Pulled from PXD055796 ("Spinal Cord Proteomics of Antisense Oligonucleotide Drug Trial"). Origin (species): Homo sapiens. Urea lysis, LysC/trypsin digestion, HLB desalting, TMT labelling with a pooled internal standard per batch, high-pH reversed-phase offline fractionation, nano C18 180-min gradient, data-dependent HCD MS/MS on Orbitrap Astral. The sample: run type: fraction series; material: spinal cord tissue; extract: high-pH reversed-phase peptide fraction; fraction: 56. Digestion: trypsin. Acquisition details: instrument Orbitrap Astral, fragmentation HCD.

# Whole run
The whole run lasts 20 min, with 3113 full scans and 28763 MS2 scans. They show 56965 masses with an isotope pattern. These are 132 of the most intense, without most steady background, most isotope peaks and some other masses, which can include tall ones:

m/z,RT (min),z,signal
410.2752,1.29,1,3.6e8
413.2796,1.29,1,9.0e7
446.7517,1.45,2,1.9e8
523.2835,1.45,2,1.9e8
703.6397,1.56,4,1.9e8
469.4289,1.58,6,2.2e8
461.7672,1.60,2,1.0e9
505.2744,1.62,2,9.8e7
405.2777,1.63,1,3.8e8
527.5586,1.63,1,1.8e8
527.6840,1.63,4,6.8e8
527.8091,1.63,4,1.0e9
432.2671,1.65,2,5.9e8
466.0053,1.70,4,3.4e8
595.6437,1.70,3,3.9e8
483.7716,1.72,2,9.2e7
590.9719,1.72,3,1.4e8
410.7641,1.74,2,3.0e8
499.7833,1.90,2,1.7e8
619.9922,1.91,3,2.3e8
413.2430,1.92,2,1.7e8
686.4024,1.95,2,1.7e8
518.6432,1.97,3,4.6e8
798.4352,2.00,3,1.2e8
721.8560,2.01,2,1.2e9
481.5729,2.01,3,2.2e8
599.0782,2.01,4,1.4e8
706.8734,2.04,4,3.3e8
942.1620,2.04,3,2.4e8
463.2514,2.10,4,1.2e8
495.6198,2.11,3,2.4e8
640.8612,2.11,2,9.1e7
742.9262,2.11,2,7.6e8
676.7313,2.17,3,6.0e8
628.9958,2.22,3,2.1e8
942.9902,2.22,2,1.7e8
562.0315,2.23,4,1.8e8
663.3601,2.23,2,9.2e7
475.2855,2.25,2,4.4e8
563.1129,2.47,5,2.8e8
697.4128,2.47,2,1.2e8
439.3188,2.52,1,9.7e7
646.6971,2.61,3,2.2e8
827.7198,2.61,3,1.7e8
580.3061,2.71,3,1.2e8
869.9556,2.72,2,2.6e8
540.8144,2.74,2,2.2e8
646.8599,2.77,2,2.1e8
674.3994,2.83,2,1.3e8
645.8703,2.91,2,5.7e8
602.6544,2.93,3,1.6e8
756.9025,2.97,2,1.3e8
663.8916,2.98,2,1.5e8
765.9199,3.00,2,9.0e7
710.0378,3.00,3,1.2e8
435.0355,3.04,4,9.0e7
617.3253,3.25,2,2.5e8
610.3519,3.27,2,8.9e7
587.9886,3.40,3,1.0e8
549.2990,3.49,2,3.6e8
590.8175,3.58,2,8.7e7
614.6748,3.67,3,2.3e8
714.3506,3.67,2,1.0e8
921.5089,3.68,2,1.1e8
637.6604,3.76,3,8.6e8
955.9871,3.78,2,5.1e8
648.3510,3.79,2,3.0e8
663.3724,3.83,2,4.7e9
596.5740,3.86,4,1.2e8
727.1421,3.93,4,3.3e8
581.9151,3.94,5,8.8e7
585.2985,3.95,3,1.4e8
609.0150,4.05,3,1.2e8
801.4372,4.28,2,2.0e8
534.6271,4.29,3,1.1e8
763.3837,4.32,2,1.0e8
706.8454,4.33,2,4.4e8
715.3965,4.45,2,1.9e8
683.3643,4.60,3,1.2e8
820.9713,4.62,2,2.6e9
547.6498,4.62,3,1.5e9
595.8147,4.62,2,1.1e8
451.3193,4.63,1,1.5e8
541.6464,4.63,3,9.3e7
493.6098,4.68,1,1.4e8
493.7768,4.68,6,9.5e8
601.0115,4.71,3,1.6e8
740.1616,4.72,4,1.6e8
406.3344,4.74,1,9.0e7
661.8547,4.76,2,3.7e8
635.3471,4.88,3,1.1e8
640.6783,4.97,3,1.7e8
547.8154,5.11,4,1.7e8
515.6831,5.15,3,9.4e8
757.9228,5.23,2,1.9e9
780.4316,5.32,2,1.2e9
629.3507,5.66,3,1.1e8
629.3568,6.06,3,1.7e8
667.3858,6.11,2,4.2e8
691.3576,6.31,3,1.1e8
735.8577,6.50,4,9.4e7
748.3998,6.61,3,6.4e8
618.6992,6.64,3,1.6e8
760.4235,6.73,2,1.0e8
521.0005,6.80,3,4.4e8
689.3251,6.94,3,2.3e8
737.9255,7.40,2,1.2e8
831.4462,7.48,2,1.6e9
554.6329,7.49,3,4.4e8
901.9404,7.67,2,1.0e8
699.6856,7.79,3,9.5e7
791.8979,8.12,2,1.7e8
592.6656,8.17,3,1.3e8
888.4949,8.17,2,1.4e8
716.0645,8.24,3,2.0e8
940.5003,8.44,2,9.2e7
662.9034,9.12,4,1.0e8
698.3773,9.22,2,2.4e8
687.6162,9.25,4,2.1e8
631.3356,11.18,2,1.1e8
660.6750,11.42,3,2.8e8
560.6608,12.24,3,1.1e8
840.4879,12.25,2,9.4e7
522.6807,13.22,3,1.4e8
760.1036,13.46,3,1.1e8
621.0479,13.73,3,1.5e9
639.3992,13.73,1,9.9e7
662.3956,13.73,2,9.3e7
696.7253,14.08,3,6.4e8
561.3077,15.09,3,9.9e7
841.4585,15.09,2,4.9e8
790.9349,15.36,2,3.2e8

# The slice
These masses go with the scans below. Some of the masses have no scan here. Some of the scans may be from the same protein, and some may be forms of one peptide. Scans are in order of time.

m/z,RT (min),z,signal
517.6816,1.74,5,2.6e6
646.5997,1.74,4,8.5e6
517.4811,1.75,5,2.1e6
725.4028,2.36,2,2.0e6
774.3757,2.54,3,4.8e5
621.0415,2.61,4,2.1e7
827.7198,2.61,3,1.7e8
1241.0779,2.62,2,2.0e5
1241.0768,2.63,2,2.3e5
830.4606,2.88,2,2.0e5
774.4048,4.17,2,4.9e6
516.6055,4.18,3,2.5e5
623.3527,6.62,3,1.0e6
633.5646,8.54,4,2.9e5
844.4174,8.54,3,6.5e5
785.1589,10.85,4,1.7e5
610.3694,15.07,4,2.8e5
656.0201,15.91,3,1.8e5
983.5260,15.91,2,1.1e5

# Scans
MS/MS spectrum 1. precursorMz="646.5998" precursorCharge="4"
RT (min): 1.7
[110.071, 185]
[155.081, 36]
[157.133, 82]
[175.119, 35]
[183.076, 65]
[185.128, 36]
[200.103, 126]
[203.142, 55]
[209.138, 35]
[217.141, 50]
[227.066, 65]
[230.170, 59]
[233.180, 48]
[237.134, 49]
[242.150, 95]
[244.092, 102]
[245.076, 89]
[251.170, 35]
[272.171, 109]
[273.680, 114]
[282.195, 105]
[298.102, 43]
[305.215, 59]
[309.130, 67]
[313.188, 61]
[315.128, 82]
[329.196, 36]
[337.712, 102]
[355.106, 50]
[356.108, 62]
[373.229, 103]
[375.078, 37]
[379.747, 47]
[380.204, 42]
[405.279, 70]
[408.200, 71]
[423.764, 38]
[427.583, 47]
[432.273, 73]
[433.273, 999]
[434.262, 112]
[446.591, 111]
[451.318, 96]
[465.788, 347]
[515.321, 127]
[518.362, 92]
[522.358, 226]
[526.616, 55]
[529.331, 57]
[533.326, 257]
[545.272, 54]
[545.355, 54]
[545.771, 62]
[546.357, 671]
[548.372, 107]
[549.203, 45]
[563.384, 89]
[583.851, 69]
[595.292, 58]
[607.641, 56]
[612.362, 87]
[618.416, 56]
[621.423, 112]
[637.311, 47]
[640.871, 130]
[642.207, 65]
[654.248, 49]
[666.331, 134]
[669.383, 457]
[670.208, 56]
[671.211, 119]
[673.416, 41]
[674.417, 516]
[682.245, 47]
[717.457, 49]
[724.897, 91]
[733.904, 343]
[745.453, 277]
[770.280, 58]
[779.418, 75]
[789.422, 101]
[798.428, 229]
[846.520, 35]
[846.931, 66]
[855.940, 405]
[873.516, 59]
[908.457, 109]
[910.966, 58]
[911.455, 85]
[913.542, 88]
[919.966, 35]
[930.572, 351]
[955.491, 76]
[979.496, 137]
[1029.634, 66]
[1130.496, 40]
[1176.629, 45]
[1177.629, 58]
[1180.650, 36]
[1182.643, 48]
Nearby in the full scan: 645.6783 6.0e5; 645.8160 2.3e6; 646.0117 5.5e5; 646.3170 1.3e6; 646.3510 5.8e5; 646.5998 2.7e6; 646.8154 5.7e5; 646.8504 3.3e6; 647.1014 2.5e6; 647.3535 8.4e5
Peak identities: 451.318 y1 +K(+304.21) | 548.372 y2 +P | 930.572 y5 +PER | 465.788 y5++ | 1029.634 y6 +V | 515.321 y6++ | 583.851 y7++ +H | 612.362 y8++ +G | 640.871 y9++ +G | 427.583 y9+++ | 669.383 y10++ +G | 446.591 y10+++ | 733.904 y11++ +E | 798.428 y12++ +E | 855.940 y13++ +D | 919.966 y14++ +Q | 955.491 y15++ +A | 433.273 b1 +(+304.21)-Q | 546.357 b2 +L | 674.417 b3 +Q | 745.453 b4 +A | 873.516 b5 +Q | 913.542 y5-NH3 | 724.897 y11-H2O++ | 789.422 y12-H2O++ | 846.931 y13-H2O++ | 910.966 y14-H2O++ | 911.455 y14-NH3++ | 529.331 b2-NH3 | 405.279 a1 | 518.362 a2 | 717.457 a4 | 200.103 internal-QA | 209.138 internal-HV-CO | 227.066 internal-DE-H2O | 237.134 internal-HV | 242.150 internal-LQ | 244.092 internal-QD | 245.076 internal-DE | 309.130 internal-GGGH | 313.188 internal-LQA | 315.128 internal-AQD | 110.071 imm(H) | 305.215 tag ion
Candidate: (+304.21)-QLQAQDEEGGGHVPERPK(+304.21) - 0.99

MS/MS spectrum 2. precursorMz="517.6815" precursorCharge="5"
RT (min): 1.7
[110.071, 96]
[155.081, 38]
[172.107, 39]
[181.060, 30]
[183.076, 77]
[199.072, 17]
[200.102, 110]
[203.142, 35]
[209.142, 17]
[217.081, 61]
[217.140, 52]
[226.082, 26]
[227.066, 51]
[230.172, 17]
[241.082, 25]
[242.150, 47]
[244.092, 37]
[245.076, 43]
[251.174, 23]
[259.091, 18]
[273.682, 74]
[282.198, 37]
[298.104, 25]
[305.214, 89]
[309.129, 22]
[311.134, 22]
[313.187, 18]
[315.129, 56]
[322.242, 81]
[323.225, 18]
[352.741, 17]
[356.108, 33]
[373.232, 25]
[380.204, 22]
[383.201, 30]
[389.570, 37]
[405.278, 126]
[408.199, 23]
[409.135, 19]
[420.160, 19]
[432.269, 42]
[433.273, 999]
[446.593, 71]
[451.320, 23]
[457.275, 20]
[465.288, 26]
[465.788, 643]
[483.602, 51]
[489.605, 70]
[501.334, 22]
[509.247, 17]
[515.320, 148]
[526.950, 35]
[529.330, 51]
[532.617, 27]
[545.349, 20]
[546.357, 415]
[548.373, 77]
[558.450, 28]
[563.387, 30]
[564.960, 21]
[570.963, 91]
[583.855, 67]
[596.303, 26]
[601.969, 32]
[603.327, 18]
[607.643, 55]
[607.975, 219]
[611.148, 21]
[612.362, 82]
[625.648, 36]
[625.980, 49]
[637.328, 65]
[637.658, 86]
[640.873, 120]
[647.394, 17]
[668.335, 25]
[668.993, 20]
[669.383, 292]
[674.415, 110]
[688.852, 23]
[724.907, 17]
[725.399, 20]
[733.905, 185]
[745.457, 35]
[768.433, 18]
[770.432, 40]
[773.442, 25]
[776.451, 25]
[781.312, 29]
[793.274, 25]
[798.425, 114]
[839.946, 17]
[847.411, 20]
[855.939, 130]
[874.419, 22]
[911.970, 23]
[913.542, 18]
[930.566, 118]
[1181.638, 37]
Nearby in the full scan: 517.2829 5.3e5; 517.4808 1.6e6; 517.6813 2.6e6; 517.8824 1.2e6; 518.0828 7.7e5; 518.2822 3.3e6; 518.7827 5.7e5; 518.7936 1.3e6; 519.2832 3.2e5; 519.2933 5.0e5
Peak identities: 451.320 y1 +K(+304.21) | 548.373 y2 +P | 352.741 y3++ +R | 930.566 y5 +PE | 465.788 y5++ | 515.320 y6++ +V | 583.855 y7++ +H | 389.570 y7+++ | 612.362 y8++ +G | 640.873 y9++ +G | 669.383 y10++ +G | 446.593 y10+++ | 733.905 y11++ +E | 489.605 y11+++ | 798.425 y12++ +E | 532.617 y12+++ | 855.939 y13++ +D | 570.963 y13+++ | 637.328 y15+++ +AQ | 433.273 b1 +(+304.21)-Q | 546.357 b2 +L | 674.415 b3 +Q | 745.457 b4 +A | 913.542 y5-NH3 | 457.275 y5-NH3++ | 724.907 y11-H2O++ | 725.399 y11-NH3++ | 529.330 b2-NH3 | 405.278 a1 | 172.107 internal-QA-CO | 200.102 internal-QA | 217.081 internal-DE-CO | 227.066 internal-DE-H2O | 241.082 internal-EE-H2O | 242.150 internal-LQ | 244.092 internal-QD | 245.076 internal-DE | 259.091 internal-EE | 309.129 internal-GGGH | 313.187 internal-LQA | 315.129 internal-AQD | 383.201 internal-PER | 110.071 imm(H) | 305.214 tag ion | 637.658 y15+++ isotope
Candidate: (+304.21)-QLQAQDEEGGGHVPERPK(+304.21) picked at isotope +1 - 0.99

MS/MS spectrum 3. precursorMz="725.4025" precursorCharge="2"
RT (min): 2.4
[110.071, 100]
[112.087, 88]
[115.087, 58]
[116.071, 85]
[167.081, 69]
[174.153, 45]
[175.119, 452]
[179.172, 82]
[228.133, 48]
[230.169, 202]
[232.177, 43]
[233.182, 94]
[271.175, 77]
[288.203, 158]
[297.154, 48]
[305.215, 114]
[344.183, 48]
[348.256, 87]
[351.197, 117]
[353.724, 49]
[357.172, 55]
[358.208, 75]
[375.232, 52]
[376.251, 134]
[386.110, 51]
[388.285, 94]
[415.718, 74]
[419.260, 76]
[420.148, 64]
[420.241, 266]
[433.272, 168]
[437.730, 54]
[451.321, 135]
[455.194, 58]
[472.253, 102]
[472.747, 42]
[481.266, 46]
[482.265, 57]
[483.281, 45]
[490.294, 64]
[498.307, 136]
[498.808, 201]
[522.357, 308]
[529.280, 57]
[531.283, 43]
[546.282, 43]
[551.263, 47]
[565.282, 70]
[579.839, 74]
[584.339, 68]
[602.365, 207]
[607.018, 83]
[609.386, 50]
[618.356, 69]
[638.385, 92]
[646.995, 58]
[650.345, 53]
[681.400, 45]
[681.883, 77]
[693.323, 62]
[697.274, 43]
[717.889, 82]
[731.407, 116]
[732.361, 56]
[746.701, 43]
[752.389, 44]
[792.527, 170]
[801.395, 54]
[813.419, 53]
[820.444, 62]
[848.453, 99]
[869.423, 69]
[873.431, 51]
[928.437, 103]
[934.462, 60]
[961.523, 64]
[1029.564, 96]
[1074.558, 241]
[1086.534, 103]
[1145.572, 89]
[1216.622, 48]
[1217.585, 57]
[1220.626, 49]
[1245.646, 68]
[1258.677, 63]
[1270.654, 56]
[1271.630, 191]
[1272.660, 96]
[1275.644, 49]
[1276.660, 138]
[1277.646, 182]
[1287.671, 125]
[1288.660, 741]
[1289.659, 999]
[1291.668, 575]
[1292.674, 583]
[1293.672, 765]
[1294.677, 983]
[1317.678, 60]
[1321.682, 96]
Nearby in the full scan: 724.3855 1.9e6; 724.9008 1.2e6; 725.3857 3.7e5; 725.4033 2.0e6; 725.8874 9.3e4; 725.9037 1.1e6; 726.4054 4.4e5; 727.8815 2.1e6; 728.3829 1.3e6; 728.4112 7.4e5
Peak identities: 175.119 y1 +R | 288.203 y2 +L | 375.232 y3 +S | 602.365 y5 +IN | 731.407 y6 +E | 1074.558 y10 | 376.251 b1 +(+304.21)-A | 433.272 b2 +G | 490.294 b3 +G | 618.356 b4 +Q | 848.453 b6 +TE | 961.523 b7 +I | 271.175 y2-NH3 | 358.208 y3-NH3 | 472.253 y4-NH3 | 1145.572 b9-NH3 | 1258.677 b10-NH3 | 348.256 a1 | 820.444 a6 | 112.087 imm(R-NH3) | 305.215 tag ion
Candidate: (+304.21)-AGGQTEINSLR - 0.99

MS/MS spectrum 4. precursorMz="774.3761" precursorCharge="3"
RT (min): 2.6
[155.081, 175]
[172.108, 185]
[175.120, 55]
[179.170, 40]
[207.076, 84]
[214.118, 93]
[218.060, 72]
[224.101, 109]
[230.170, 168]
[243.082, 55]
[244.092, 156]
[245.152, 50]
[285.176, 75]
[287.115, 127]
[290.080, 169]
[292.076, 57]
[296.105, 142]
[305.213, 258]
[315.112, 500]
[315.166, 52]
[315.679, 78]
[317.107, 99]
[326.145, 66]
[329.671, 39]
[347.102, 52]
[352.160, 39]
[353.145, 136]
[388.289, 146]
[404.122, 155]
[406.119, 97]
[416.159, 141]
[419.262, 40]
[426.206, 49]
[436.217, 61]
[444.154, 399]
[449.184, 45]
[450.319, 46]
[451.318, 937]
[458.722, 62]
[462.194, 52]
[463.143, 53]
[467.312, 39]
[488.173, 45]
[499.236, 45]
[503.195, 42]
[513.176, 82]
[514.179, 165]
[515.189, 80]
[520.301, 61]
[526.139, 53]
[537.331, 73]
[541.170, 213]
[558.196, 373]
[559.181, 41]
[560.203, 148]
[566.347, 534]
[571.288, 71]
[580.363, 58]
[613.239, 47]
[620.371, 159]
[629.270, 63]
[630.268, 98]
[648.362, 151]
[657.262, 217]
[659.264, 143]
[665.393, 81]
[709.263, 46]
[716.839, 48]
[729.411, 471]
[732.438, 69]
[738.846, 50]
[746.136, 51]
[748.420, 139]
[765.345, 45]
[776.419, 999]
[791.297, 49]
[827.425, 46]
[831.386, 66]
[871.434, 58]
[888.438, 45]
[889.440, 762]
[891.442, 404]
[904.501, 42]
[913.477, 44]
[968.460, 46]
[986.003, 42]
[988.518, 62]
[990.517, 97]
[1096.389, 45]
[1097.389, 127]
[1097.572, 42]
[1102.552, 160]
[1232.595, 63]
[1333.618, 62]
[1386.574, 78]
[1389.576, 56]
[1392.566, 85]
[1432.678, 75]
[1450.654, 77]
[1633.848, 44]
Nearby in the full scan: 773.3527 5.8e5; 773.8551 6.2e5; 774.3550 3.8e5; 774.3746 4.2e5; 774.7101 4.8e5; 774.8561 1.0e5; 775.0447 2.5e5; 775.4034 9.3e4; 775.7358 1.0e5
Peak identities: 451.318 y1 +K(+304.21) | 566.347 y2 +D | 729.411 y3 +Y | 889.440 y4 +C(+57.02) | 988.518 y5 +V | 1102.552 y6 +N | 419.262 b1 +(+304.21)-N | 520.301 b2 +T | 648.362 b3 +Q | 776.419 b4 +Q | 1333.618 b9 | 1432.678 b10 +V | 871.434 y4-H2O | 436.217 y4-H2O++ | 913.477 b6-NH3 | 620.371 a3 | 315.112 internal-PGC(+57.02) | 347.102 internal-GC(+57.02)E | 404.122 internal-C(+57.02)EN | 444.154 internal-PGC(+57.02)E | 503.195 internal-C(+57.02)ENV | 558.196 internal-PGC(+57.02)EN | 657.262 internal-PGC(+57.02)ENV | 305.213 tag ion
Candidate: (+304.21)-NTQQPGC(+57.02)ENVC(+57.02)YDK(+304.21) - 0.99

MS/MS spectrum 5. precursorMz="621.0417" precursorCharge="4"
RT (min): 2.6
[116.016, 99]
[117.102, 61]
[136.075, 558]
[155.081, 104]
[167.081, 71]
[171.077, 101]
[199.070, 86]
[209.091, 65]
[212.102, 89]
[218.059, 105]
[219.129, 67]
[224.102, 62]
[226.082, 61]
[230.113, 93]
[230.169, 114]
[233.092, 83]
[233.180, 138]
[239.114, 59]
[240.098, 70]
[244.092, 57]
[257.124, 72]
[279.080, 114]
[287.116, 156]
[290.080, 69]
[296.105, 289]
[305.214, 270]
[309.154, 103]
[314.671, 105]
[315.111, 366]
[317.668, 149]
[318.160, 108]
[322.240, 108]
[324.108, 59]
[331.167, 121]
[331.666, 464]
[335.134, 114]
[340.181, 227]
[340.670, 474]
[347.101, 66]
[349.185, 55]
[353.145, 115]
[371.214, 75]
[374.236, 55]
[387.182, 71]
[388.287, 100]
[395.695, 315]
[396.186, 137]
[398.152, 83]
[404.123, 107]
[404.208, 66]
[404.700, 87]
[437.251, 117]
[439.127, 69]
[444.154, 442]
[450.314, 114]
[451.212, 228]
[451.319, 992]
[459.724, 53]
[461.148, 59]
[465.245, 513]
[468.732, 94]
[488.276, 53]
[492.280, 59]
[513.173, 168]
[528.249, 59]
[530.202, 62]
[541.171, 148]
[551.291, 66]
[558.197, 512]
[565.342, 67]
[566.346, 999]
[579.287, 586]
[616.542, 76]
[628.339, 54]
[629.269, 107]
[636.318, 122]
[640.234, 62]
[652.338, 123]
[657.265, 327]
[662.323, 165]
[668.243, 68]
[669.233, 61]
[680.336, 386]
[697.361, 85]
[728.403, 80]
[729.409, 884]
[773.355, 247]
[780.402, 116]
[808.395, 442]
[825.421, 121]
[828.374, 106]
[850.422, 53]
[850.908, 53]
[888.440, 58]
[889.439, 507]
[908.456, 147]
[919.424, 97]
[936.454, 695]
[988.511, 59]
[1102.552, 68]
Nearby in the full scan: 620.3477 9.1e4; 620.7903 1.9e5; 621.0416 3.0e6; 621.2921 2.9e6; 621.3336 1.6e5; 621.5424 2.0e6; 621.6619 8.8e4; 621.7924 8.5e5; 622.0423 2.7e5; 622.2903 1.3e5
Relative to scan 4, the neutral mass is about 160.03 Da heavier. The peaks in common include scan 4's y1, y2, y3, y4, y5 and y6. Moved by the same mass: scan 4's b1 to 579.287 (b2 here), b2 to 680.336 (b3 here), b3 to 808.395 (b4 here), b4 to 936.454 (b5 here).
Peak identities: 451.319 y1 +K(+304.21) | 566.346 y2 +D | 729.409 y3 +Y | 889.439 y4 +C(+57.02) | 988.511 y5 +V | 1102.552 y6 +N | 773.355 y10++ | 451.212 y12++++ +QQ | 465.245 b1 +(+304.21)-C(+57.02) | 579.287 b2 +N | 680.336 b3 +T | 808.395 b4 +Q | 936.454 b5 +Q | 828.374 y11-H2O++ | 662.323 b3-H2O | 919.424 b5-NH3 | 437.251 a1 | 551.291 a2 | 652.338 a3 | 780.402 a4 | 908.456 a5 | 616.542 precursor-H2O++++ | 155.081 internal-PG | 212.102 internal-TQ-H2O | 218.059 internal-GC(+57.02) | 226.082 internal-EN-H2O | 230.113 internal-TQ | 244.092 internal-EN | 257.124 internal-QQ | 290.080 internal-C(+57.02)E | 315.111 internal-PGC(+57.02) | 347.101 internal-GC(+57.02)E | 404.123 internal-C(+57.02)EN | 439.127 internal-C(+57.02)YD | 444.154 internal-PGC(+57.02)E | 558.197 internal-PGC(+57.02)EN | 657.265 internal-PGC(+57.02)ENV | 136.075 imm(Y) | 305.214 tag ion
Candidate: (+304.21)-C(+57.02)NTQQPGC(+57.02)ENVC(+57.02)YDK(+304.21) - 0.99

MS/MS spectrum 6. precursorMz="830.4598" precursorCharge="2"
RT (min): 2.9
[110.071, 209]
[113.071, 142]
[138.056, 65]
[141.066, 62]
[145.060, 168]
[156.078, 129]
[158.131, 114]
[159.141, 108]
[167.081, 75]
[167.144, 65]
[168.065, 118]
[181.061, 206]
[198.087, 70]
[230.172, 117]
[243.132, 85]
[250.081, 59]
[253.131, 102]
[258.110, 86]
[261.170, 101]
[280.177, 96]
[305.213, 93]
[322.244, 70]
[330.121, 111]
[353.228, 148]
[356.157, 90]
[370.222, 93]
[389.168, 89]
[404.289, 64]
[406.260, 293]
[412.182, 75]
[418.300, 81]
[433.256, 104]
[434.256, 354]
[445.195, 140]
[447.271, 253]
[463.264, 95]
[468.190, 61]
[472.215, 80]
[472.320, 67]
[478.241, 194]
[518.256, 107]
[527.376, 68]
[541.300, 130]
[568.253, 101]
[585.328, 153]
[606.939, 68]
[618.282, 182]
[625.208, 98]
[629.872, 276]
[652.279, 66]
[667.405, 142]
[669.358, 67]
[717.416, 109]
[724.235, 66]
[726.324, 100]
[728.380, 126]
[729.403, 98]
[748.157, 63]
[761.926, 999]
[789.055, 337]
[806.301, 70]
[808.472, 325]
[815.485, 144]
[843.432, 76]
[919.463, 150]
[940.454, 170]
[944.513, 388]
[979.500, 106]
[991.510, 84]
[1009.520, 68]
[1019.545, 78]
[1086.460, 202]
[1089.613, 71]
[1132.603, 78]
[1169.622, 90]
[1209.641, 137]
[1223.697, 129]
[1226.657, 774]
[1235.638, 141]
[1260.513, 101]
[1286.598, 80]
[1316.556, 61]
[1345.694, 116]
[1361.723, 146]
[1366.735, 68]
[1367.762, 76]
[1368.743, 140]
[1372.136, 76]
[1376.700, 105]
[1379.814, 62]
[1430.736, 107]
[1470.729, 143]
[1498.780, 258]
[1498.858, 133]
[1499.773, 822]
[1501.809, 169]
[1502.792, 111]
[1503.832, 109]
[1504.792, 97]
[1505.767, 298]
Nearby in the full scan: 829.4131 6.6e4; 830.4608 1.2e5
Peak identities: 156.078 y1 +H | 253.131 y2 +P | 463.264 y4 +PI | 815.485 y7 +VPR | 1226.657 y11 | 434.256 b1 +(+304.21)-E | 944.513 b6 | 1209.641 y11-NH3 | 406.260 a1 | 110.071 imm(H) | 305.213 tag ion
Candidate: (+304.21)-EPNAEVPRPIPH - 0.98

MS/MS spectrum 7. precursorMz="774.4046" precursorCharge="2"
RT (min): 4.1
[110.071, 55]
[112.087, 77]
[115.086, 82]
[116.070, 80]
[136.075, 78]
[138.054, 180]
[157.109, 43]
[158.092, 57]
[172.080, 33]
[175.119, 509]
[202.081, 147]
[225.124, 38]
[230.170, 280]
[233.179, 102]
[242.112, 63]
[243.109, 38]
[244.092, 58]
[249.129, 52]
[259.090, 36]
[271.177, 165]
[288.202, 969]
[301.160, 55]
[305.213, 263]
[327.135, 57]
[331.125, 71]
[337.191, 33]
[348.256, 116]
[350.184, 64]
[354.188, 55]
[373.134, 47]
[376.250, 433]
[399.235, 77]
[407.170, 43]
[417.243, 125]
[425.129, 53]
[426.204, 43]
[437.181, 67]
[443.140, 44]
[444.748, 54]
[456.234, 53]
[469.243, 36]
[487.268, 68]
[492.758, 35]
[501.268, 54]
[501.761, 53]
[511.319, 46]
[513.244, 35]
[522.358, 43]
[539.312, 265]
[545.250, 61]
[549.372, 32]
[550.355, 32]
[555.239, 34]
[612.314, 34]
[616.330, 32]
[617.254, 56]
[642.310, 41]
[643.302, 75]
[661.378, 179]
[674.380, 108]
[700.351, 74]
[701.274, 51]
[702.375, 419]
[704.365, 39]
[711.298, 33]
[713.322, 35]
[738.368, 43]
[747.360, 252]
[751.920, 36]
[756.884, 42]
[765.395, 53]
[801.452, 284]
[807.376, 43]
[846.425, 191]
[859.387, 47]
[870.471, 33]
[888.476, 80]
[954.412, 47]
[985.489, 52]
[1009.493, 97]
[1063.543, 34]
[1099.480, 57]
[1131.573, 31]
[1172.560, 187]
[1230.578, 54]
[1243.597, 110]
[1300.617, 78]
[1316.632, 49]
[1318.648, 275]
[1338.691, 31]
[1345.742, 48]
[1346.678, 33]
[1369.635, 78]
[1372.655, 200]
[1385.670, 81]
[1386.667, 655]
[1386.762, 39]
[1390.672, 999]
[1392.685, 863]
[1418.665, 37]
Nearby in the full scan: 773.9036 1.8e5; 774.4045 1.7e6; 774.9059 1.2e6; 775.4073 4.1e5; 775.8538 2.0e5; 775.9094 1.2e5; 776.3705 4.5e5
Peak identities: 175.119 y1 +R | 288.202 y2 +L | 417.243 y3 +E | 747.360 y6 +SNE | 846.425 y7 +V | 1009.493 y8 +Y | 1172.560 y9 +Y | 376.250 b1 +(+304.21)-A | 539.312 b2 +Y | 702.375 b3 +Y | 801.452 b4 +V | 888.476 b5 +S | 1131.573 b7 +NE | 157.109 y1-H2O | 158.092 y1-NH3 | 271.177 y2-NH3 | 399.235 y3-H2O | 643.302 y5-NH3 | 870.471 b5-H2O | 985.489 b6-NH3 | 348.256 a1 | 511.319 a2 | 674.380 a3 | 765.395 precursor-H2O++ | 202.081 internal-SN | 244.092 internal-NE | 259.090 internal-EE | 327.135 internal-YY | 331.125 internal-SNE | 373.134 internal-NEE | 426.204 internal-YYV | 112.087 imm(R-NH3) | 136.075 imm(Y) | 305.213 tag ion
Candidate: (+304.21)-AYYVSNEELR - 0.99

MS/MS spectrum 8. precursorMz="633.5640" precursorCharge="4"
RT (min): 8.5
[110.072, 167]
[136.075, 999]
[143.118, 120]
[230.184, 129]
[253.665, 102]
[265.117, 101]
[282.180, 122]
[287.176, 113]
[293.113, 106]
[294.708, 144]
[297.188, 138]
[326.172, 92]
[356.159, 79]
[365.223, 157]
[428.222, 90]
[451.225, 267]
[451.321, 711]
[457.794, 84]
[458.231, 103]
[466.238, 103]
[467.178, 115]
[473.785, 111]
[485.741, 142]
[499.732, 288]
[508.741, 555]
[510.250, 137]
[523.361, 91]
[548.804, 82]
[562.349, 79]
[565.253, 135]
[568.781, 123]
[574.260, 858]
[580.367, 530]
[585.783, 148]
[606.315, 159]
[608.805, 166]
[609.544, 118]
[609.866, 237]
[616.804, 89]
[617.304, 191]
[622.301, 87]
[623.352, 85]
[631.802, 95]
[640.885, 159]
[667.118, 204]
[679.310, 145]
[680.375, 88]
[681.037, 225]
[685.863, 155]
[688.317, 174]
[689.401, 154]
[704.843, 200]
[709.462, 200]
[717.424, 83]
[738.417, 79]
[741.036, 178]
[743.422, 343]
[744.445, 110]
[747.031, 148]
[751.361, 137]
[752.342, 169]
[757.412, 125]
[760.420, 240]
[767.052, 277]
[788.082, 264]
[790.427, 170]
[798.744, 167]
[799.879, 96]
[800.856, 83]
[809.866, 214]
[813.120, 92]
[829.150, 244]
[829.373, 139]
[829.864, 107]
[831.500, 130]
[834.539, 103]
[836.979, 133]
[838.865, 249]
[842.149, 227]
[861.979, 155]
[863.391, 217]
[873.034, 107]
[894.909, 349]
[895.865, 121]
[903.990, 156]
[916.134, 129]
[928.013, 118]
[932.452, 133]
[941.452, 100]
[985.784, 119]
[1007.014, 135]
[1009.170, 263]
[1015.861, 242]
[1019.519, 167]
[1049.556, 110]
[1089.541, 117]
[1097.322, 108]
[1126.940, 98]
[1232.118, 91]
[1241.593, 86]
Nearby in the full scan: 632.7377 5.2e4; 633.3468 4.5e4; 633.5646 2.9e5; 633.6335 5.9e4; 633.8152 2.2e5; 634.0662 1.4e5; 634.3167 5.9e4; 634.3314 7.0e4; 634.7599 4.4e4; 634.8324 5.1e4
Peak identities: 451.321 y1 +K(+304.21) | 580.367 y2 +E | 743.422 y3 +Y | 606.315 b2 +(+304.21)-WN(+0.98) | 451.225 b5++ +GHT | 508.741 b6++ +D | 574.260 b7++ +M | 688.317 b9++ +ID | 752.342 b10++ +Q | 809.866 b11++ +D | 894.909 b13++ +GL | 562.349 y2-H2O | 499.732 b6-H2O++ | 565.253 b7-H2O++ | 622.301 b8-NH3++ | 679.310 b9-H2O++ | 800.856 b11-H2O++ | 829.373 b12-H2O++ | 829.864 b12-NH3++ | 110.072 imm(H) | 136.075 imm(Y)
Candidate: (+304.21)-WN(+0.98)GHTDMIDQDGLYEK(+304.21) - 0.98

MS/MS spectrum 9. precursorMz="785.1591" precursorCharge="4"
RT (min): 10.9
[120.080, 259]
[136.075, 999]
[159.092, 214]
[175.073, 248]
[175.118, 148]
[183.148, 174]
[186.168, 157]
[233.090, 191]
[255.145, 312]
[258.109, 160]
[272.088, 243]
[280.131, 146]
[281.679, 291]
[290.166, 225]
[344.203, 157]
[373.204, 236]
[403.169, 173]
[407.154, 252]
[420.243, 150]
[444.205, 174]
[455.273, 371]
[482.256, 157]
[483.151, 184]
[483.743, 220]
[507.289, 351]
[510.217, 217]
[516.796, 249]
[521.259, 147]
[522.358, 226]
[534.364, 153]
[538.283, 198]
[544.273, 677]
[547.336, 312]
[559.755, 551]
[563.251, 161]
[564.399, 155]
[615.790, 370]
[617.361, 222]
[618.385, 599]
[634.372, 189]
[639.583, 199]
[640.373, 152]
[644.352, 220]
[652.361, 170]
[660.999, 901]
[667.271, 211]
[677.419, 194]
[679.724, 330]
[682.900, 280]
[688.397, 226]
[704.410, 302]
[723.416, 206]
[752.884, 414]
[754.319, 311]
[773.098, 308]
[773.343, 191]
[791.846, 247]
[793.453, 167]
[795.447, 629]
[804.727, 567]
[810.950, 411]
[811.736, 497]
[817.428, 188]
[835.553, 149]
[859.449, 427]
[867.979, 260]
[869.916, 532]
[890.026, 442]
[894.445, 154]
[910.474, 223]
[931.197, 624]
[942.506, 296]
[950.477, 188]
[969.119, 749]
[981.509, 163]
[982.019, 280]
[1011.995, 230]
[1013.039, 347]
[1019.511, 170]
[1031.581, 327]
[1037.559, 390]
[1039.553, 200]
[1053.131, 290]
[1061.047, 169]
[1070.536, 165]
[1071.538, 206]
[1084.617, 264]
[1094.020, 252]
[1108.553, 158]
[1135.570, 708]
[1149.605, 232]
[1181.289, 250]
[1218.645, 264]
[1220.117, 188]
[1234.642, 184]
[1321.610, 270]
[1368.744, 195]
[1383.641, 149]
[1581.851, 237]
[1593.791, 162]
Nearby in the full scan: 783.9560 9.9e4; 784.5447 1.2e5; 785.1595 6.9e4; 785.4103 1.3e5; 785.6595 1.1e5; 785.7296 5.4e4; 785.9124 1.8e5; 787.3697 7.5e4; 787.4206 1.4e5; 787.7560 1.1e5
Peak identities: 795.447 y5 | 1031.581 y7 +HV | 942.506 y15++ | 1135.570 y19++ | 811.736 y20+++ +Y | 547.336 b2 +(+304.21)-LE | 618.385 b3 +A | 1070.536 b7 | 507.289 y7-H2O++ | 982.019 y16-H2O++ | 136.075 imm(Y) | 1071.538 b7 isotope
Candidate: (+304.21)-LEASYSDSPPGEEDLLVHVAEGSK(+304.21) - 0.90

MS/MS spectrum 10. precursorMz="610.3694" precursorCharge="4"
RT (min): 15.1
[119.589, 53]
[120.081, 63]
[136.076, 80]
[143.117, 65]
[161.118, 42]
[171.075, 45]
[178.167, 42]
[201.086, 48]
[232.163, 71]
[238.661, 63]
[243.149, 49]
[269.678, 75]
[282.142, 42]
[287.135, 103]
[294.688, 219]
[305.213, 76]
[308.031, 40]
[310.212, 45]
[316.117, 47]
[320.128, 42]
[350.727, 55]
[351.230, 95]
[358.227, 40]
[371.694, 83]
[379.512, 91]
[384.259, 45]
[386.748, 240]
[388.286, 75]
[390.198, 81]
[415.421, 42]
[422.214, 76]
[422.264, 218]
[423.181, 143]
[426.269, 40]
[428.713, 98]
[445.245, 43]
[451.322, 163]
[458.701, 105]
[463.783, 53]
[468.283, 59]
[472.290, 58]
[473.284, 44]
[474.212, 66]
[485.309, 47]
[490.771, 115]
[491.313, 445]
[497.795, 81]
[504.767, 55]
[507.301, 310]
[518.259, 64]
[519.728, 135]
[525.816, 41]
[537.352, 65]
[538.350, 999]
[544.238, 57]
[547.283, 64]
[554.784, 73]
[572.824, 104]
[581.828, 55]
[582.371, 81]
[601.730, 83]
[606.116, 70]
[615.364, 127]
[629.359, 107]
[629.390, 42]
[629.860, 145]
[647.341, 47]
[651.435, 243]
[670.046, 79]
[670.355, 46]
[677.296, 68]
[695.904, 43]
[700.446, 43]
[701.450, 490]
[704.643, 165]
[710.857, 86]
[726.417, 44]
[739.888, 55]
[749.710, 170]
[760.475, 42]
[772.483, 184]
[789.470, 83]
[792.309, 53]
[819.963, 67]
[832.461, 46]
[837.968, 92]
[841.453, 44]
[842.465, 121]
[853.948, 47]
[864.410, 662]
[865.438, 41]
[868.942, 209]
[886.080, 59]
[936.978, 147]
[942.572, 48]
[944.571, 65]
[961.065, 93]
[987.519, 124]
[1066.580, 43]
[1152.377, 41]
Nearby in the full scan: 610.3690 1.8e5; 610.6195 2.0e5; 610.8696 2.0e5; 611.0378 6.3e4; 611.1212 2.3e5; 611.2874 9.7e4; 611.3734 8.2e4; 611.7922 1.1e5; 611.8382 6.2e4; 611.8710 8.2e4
Peak identities: 451.322 y1 +K(+304.21) | 538.350 y2 +S | 269.678 y2++ | 651.435 y3 +I | 582.371 y8++ | 491.313 b2 +(+304.21)-SV | 701.450 b4 +PL | 772.483 b5 +A | 944.571 b7 +AT | 789.470 y12-H2O++ | 606.116 precursor-NH3++++ | 287.135 internal-TQG | 310.212 internal-VPL | 320.128 internal-TSM | 445.245 internal-SMLI | 305.213 tag ion
Candidate: (+304.21)-SVPLAATSMLITQGLISK(+304.21) - 0.90

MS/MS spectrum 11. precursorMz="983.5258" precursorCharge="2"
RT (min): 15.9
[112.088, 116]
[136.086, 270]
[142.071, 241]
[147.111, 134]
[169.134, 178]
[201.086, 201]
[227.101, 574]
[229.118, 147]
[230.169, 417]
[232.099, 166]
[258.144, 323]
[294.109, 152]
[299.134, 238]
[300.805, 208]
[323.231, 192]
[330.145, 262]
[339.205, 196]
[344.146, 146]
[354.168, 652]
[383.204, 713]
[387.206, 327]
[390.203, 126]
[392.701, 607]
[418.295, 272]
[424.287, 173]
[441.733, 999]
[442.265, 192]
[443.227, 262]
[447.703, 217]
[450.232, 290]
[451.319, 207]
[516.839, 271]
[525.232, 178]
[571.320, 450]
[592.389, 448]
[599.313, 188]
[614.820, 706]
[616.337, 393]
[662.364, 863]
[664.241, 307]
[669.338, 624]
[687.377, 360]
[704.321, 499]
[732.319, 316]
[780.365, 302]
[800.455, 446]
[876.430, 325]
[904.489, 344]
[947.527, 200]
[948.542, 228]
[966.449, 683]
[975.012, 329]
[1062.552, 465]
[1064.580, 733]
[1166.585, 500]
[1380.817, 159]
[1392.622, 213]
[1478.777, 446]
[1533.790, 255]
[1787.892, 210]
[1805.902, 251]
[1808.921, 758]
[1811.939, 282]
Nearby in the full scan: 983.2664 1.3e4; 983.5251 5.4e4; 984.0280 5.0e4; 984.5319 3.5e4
Peak identities: 616.337 y5 | 687.377 y6 +A | 800.455 y7 +L | 947.527 y8 +F | 1062.552 y9 +D | 418.295 b1 +(+304.21)-L | 662.364 b3 +ED | 904.489 b5 +EI | 1166.585 b7 +DF | 599.313 y5-NH3 | 975.012 precursor-NH3++
Candidate: (+304.21)-LEDEIDFLAQELAR - 0.99

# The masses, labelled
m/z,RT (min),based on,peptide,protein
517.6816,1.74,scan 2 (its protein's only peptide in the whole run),(+304.21)-QLQAQDEEGGGHVPERPK(+304.21) picked at isotope +1,LSP1 (rests on one peptide)
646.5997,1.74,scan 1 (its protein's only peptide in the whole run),(+304.21)-QLQAQDEEGGGHVPERPK(+304.21),LSP1 (rests on one peptide)
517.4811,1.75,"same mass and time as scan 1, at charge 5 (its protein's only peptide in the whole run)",(+304.21)-QLQAQDEEGGGHVPERPK(+304.21),LSP1 (rests on one peptide)
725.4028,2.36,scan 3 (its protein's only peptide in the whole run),(+304.21)-AGGQTEINSLR,PSTPIP1 (rests on one peptide)
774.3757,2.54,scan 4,(+304.21)-NTQQPGC(+57.02)ENVC(+57.02)YDK(+304.21),GJA1
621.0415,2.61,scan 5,(+304.21)-C(+57.02)NTQQPGC(+57.02)ENVC(+57.02)YDK(+304.21),GJA1
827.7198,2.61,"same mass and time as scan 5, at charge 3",(+304.21)-C(+57.02)NTQQPGC(+57.02)ENVC(+57.02)YDK(+304.21),GJA1
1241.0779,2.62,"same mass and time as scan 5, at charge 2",(+304.21)-C(+57.02)NTQQPGC(+57.02)ENVC(+57.02)YDK(+304.21),GJA1
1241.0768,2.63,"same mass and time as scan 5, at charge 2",(+304.21)-C(+57.02)NTQQPGC(+57.02)ENVC(+57.02)YDK(+304.21),GJA1
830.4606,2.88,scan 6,(+304.21)-EPNAEVPRPIPH,OCIAD1
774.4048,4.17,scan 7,(+304.21)-AYYVSNEELR,EEF1G
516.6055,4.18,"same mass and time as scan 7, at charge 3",(+304.21)-AYYVSNEELR,EEF1G
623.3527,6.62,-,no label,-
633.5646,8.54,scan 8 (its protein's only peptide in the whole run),(+304.21)-WN(+0.98)GHTDMIDQDGLYEK(+304.21),PCYOX1 (rests on one peptide)
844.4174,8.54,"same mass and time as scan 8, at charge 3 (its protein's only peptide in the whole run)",(+304.21)-WN(+0.98)GHTDMIDQDGLYEK(+304.21),PCYOX1 (rests on one peptide)
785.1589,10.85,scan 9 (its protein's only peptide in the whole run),(+304.21)-LEASYSDSPPGEEDLLVHVAEGSK(+304.21),ATG9A (rests on one peptide)
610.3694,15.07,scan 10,(+304.21)-SVPLAATSMLITQGLISK(+304.21),OCIAD1
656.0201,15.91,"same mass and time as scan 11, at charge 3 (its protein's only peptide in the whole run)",(+304.21)-LEDEIDFLAQELAR,NPDC1 (rests on one peptide)
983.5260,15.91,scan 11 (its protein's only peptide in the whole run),(+304.21)-LEDEIDFLAQELAR,NPDC1 (rests on one peptide)

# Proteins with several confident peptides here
- Scans 4 and 5: 2 peptides of Gap junction alpha-1 protein (GJA1, P17302). These scans cover residues 54-68 of its 382 residues.
- Scans 6 and 10: 2 peptides of OCIA domain-containing protein 1 (OCIAD1, Q9NX40). These scans cover residues 9-20 and 47-64 of its 245 residues.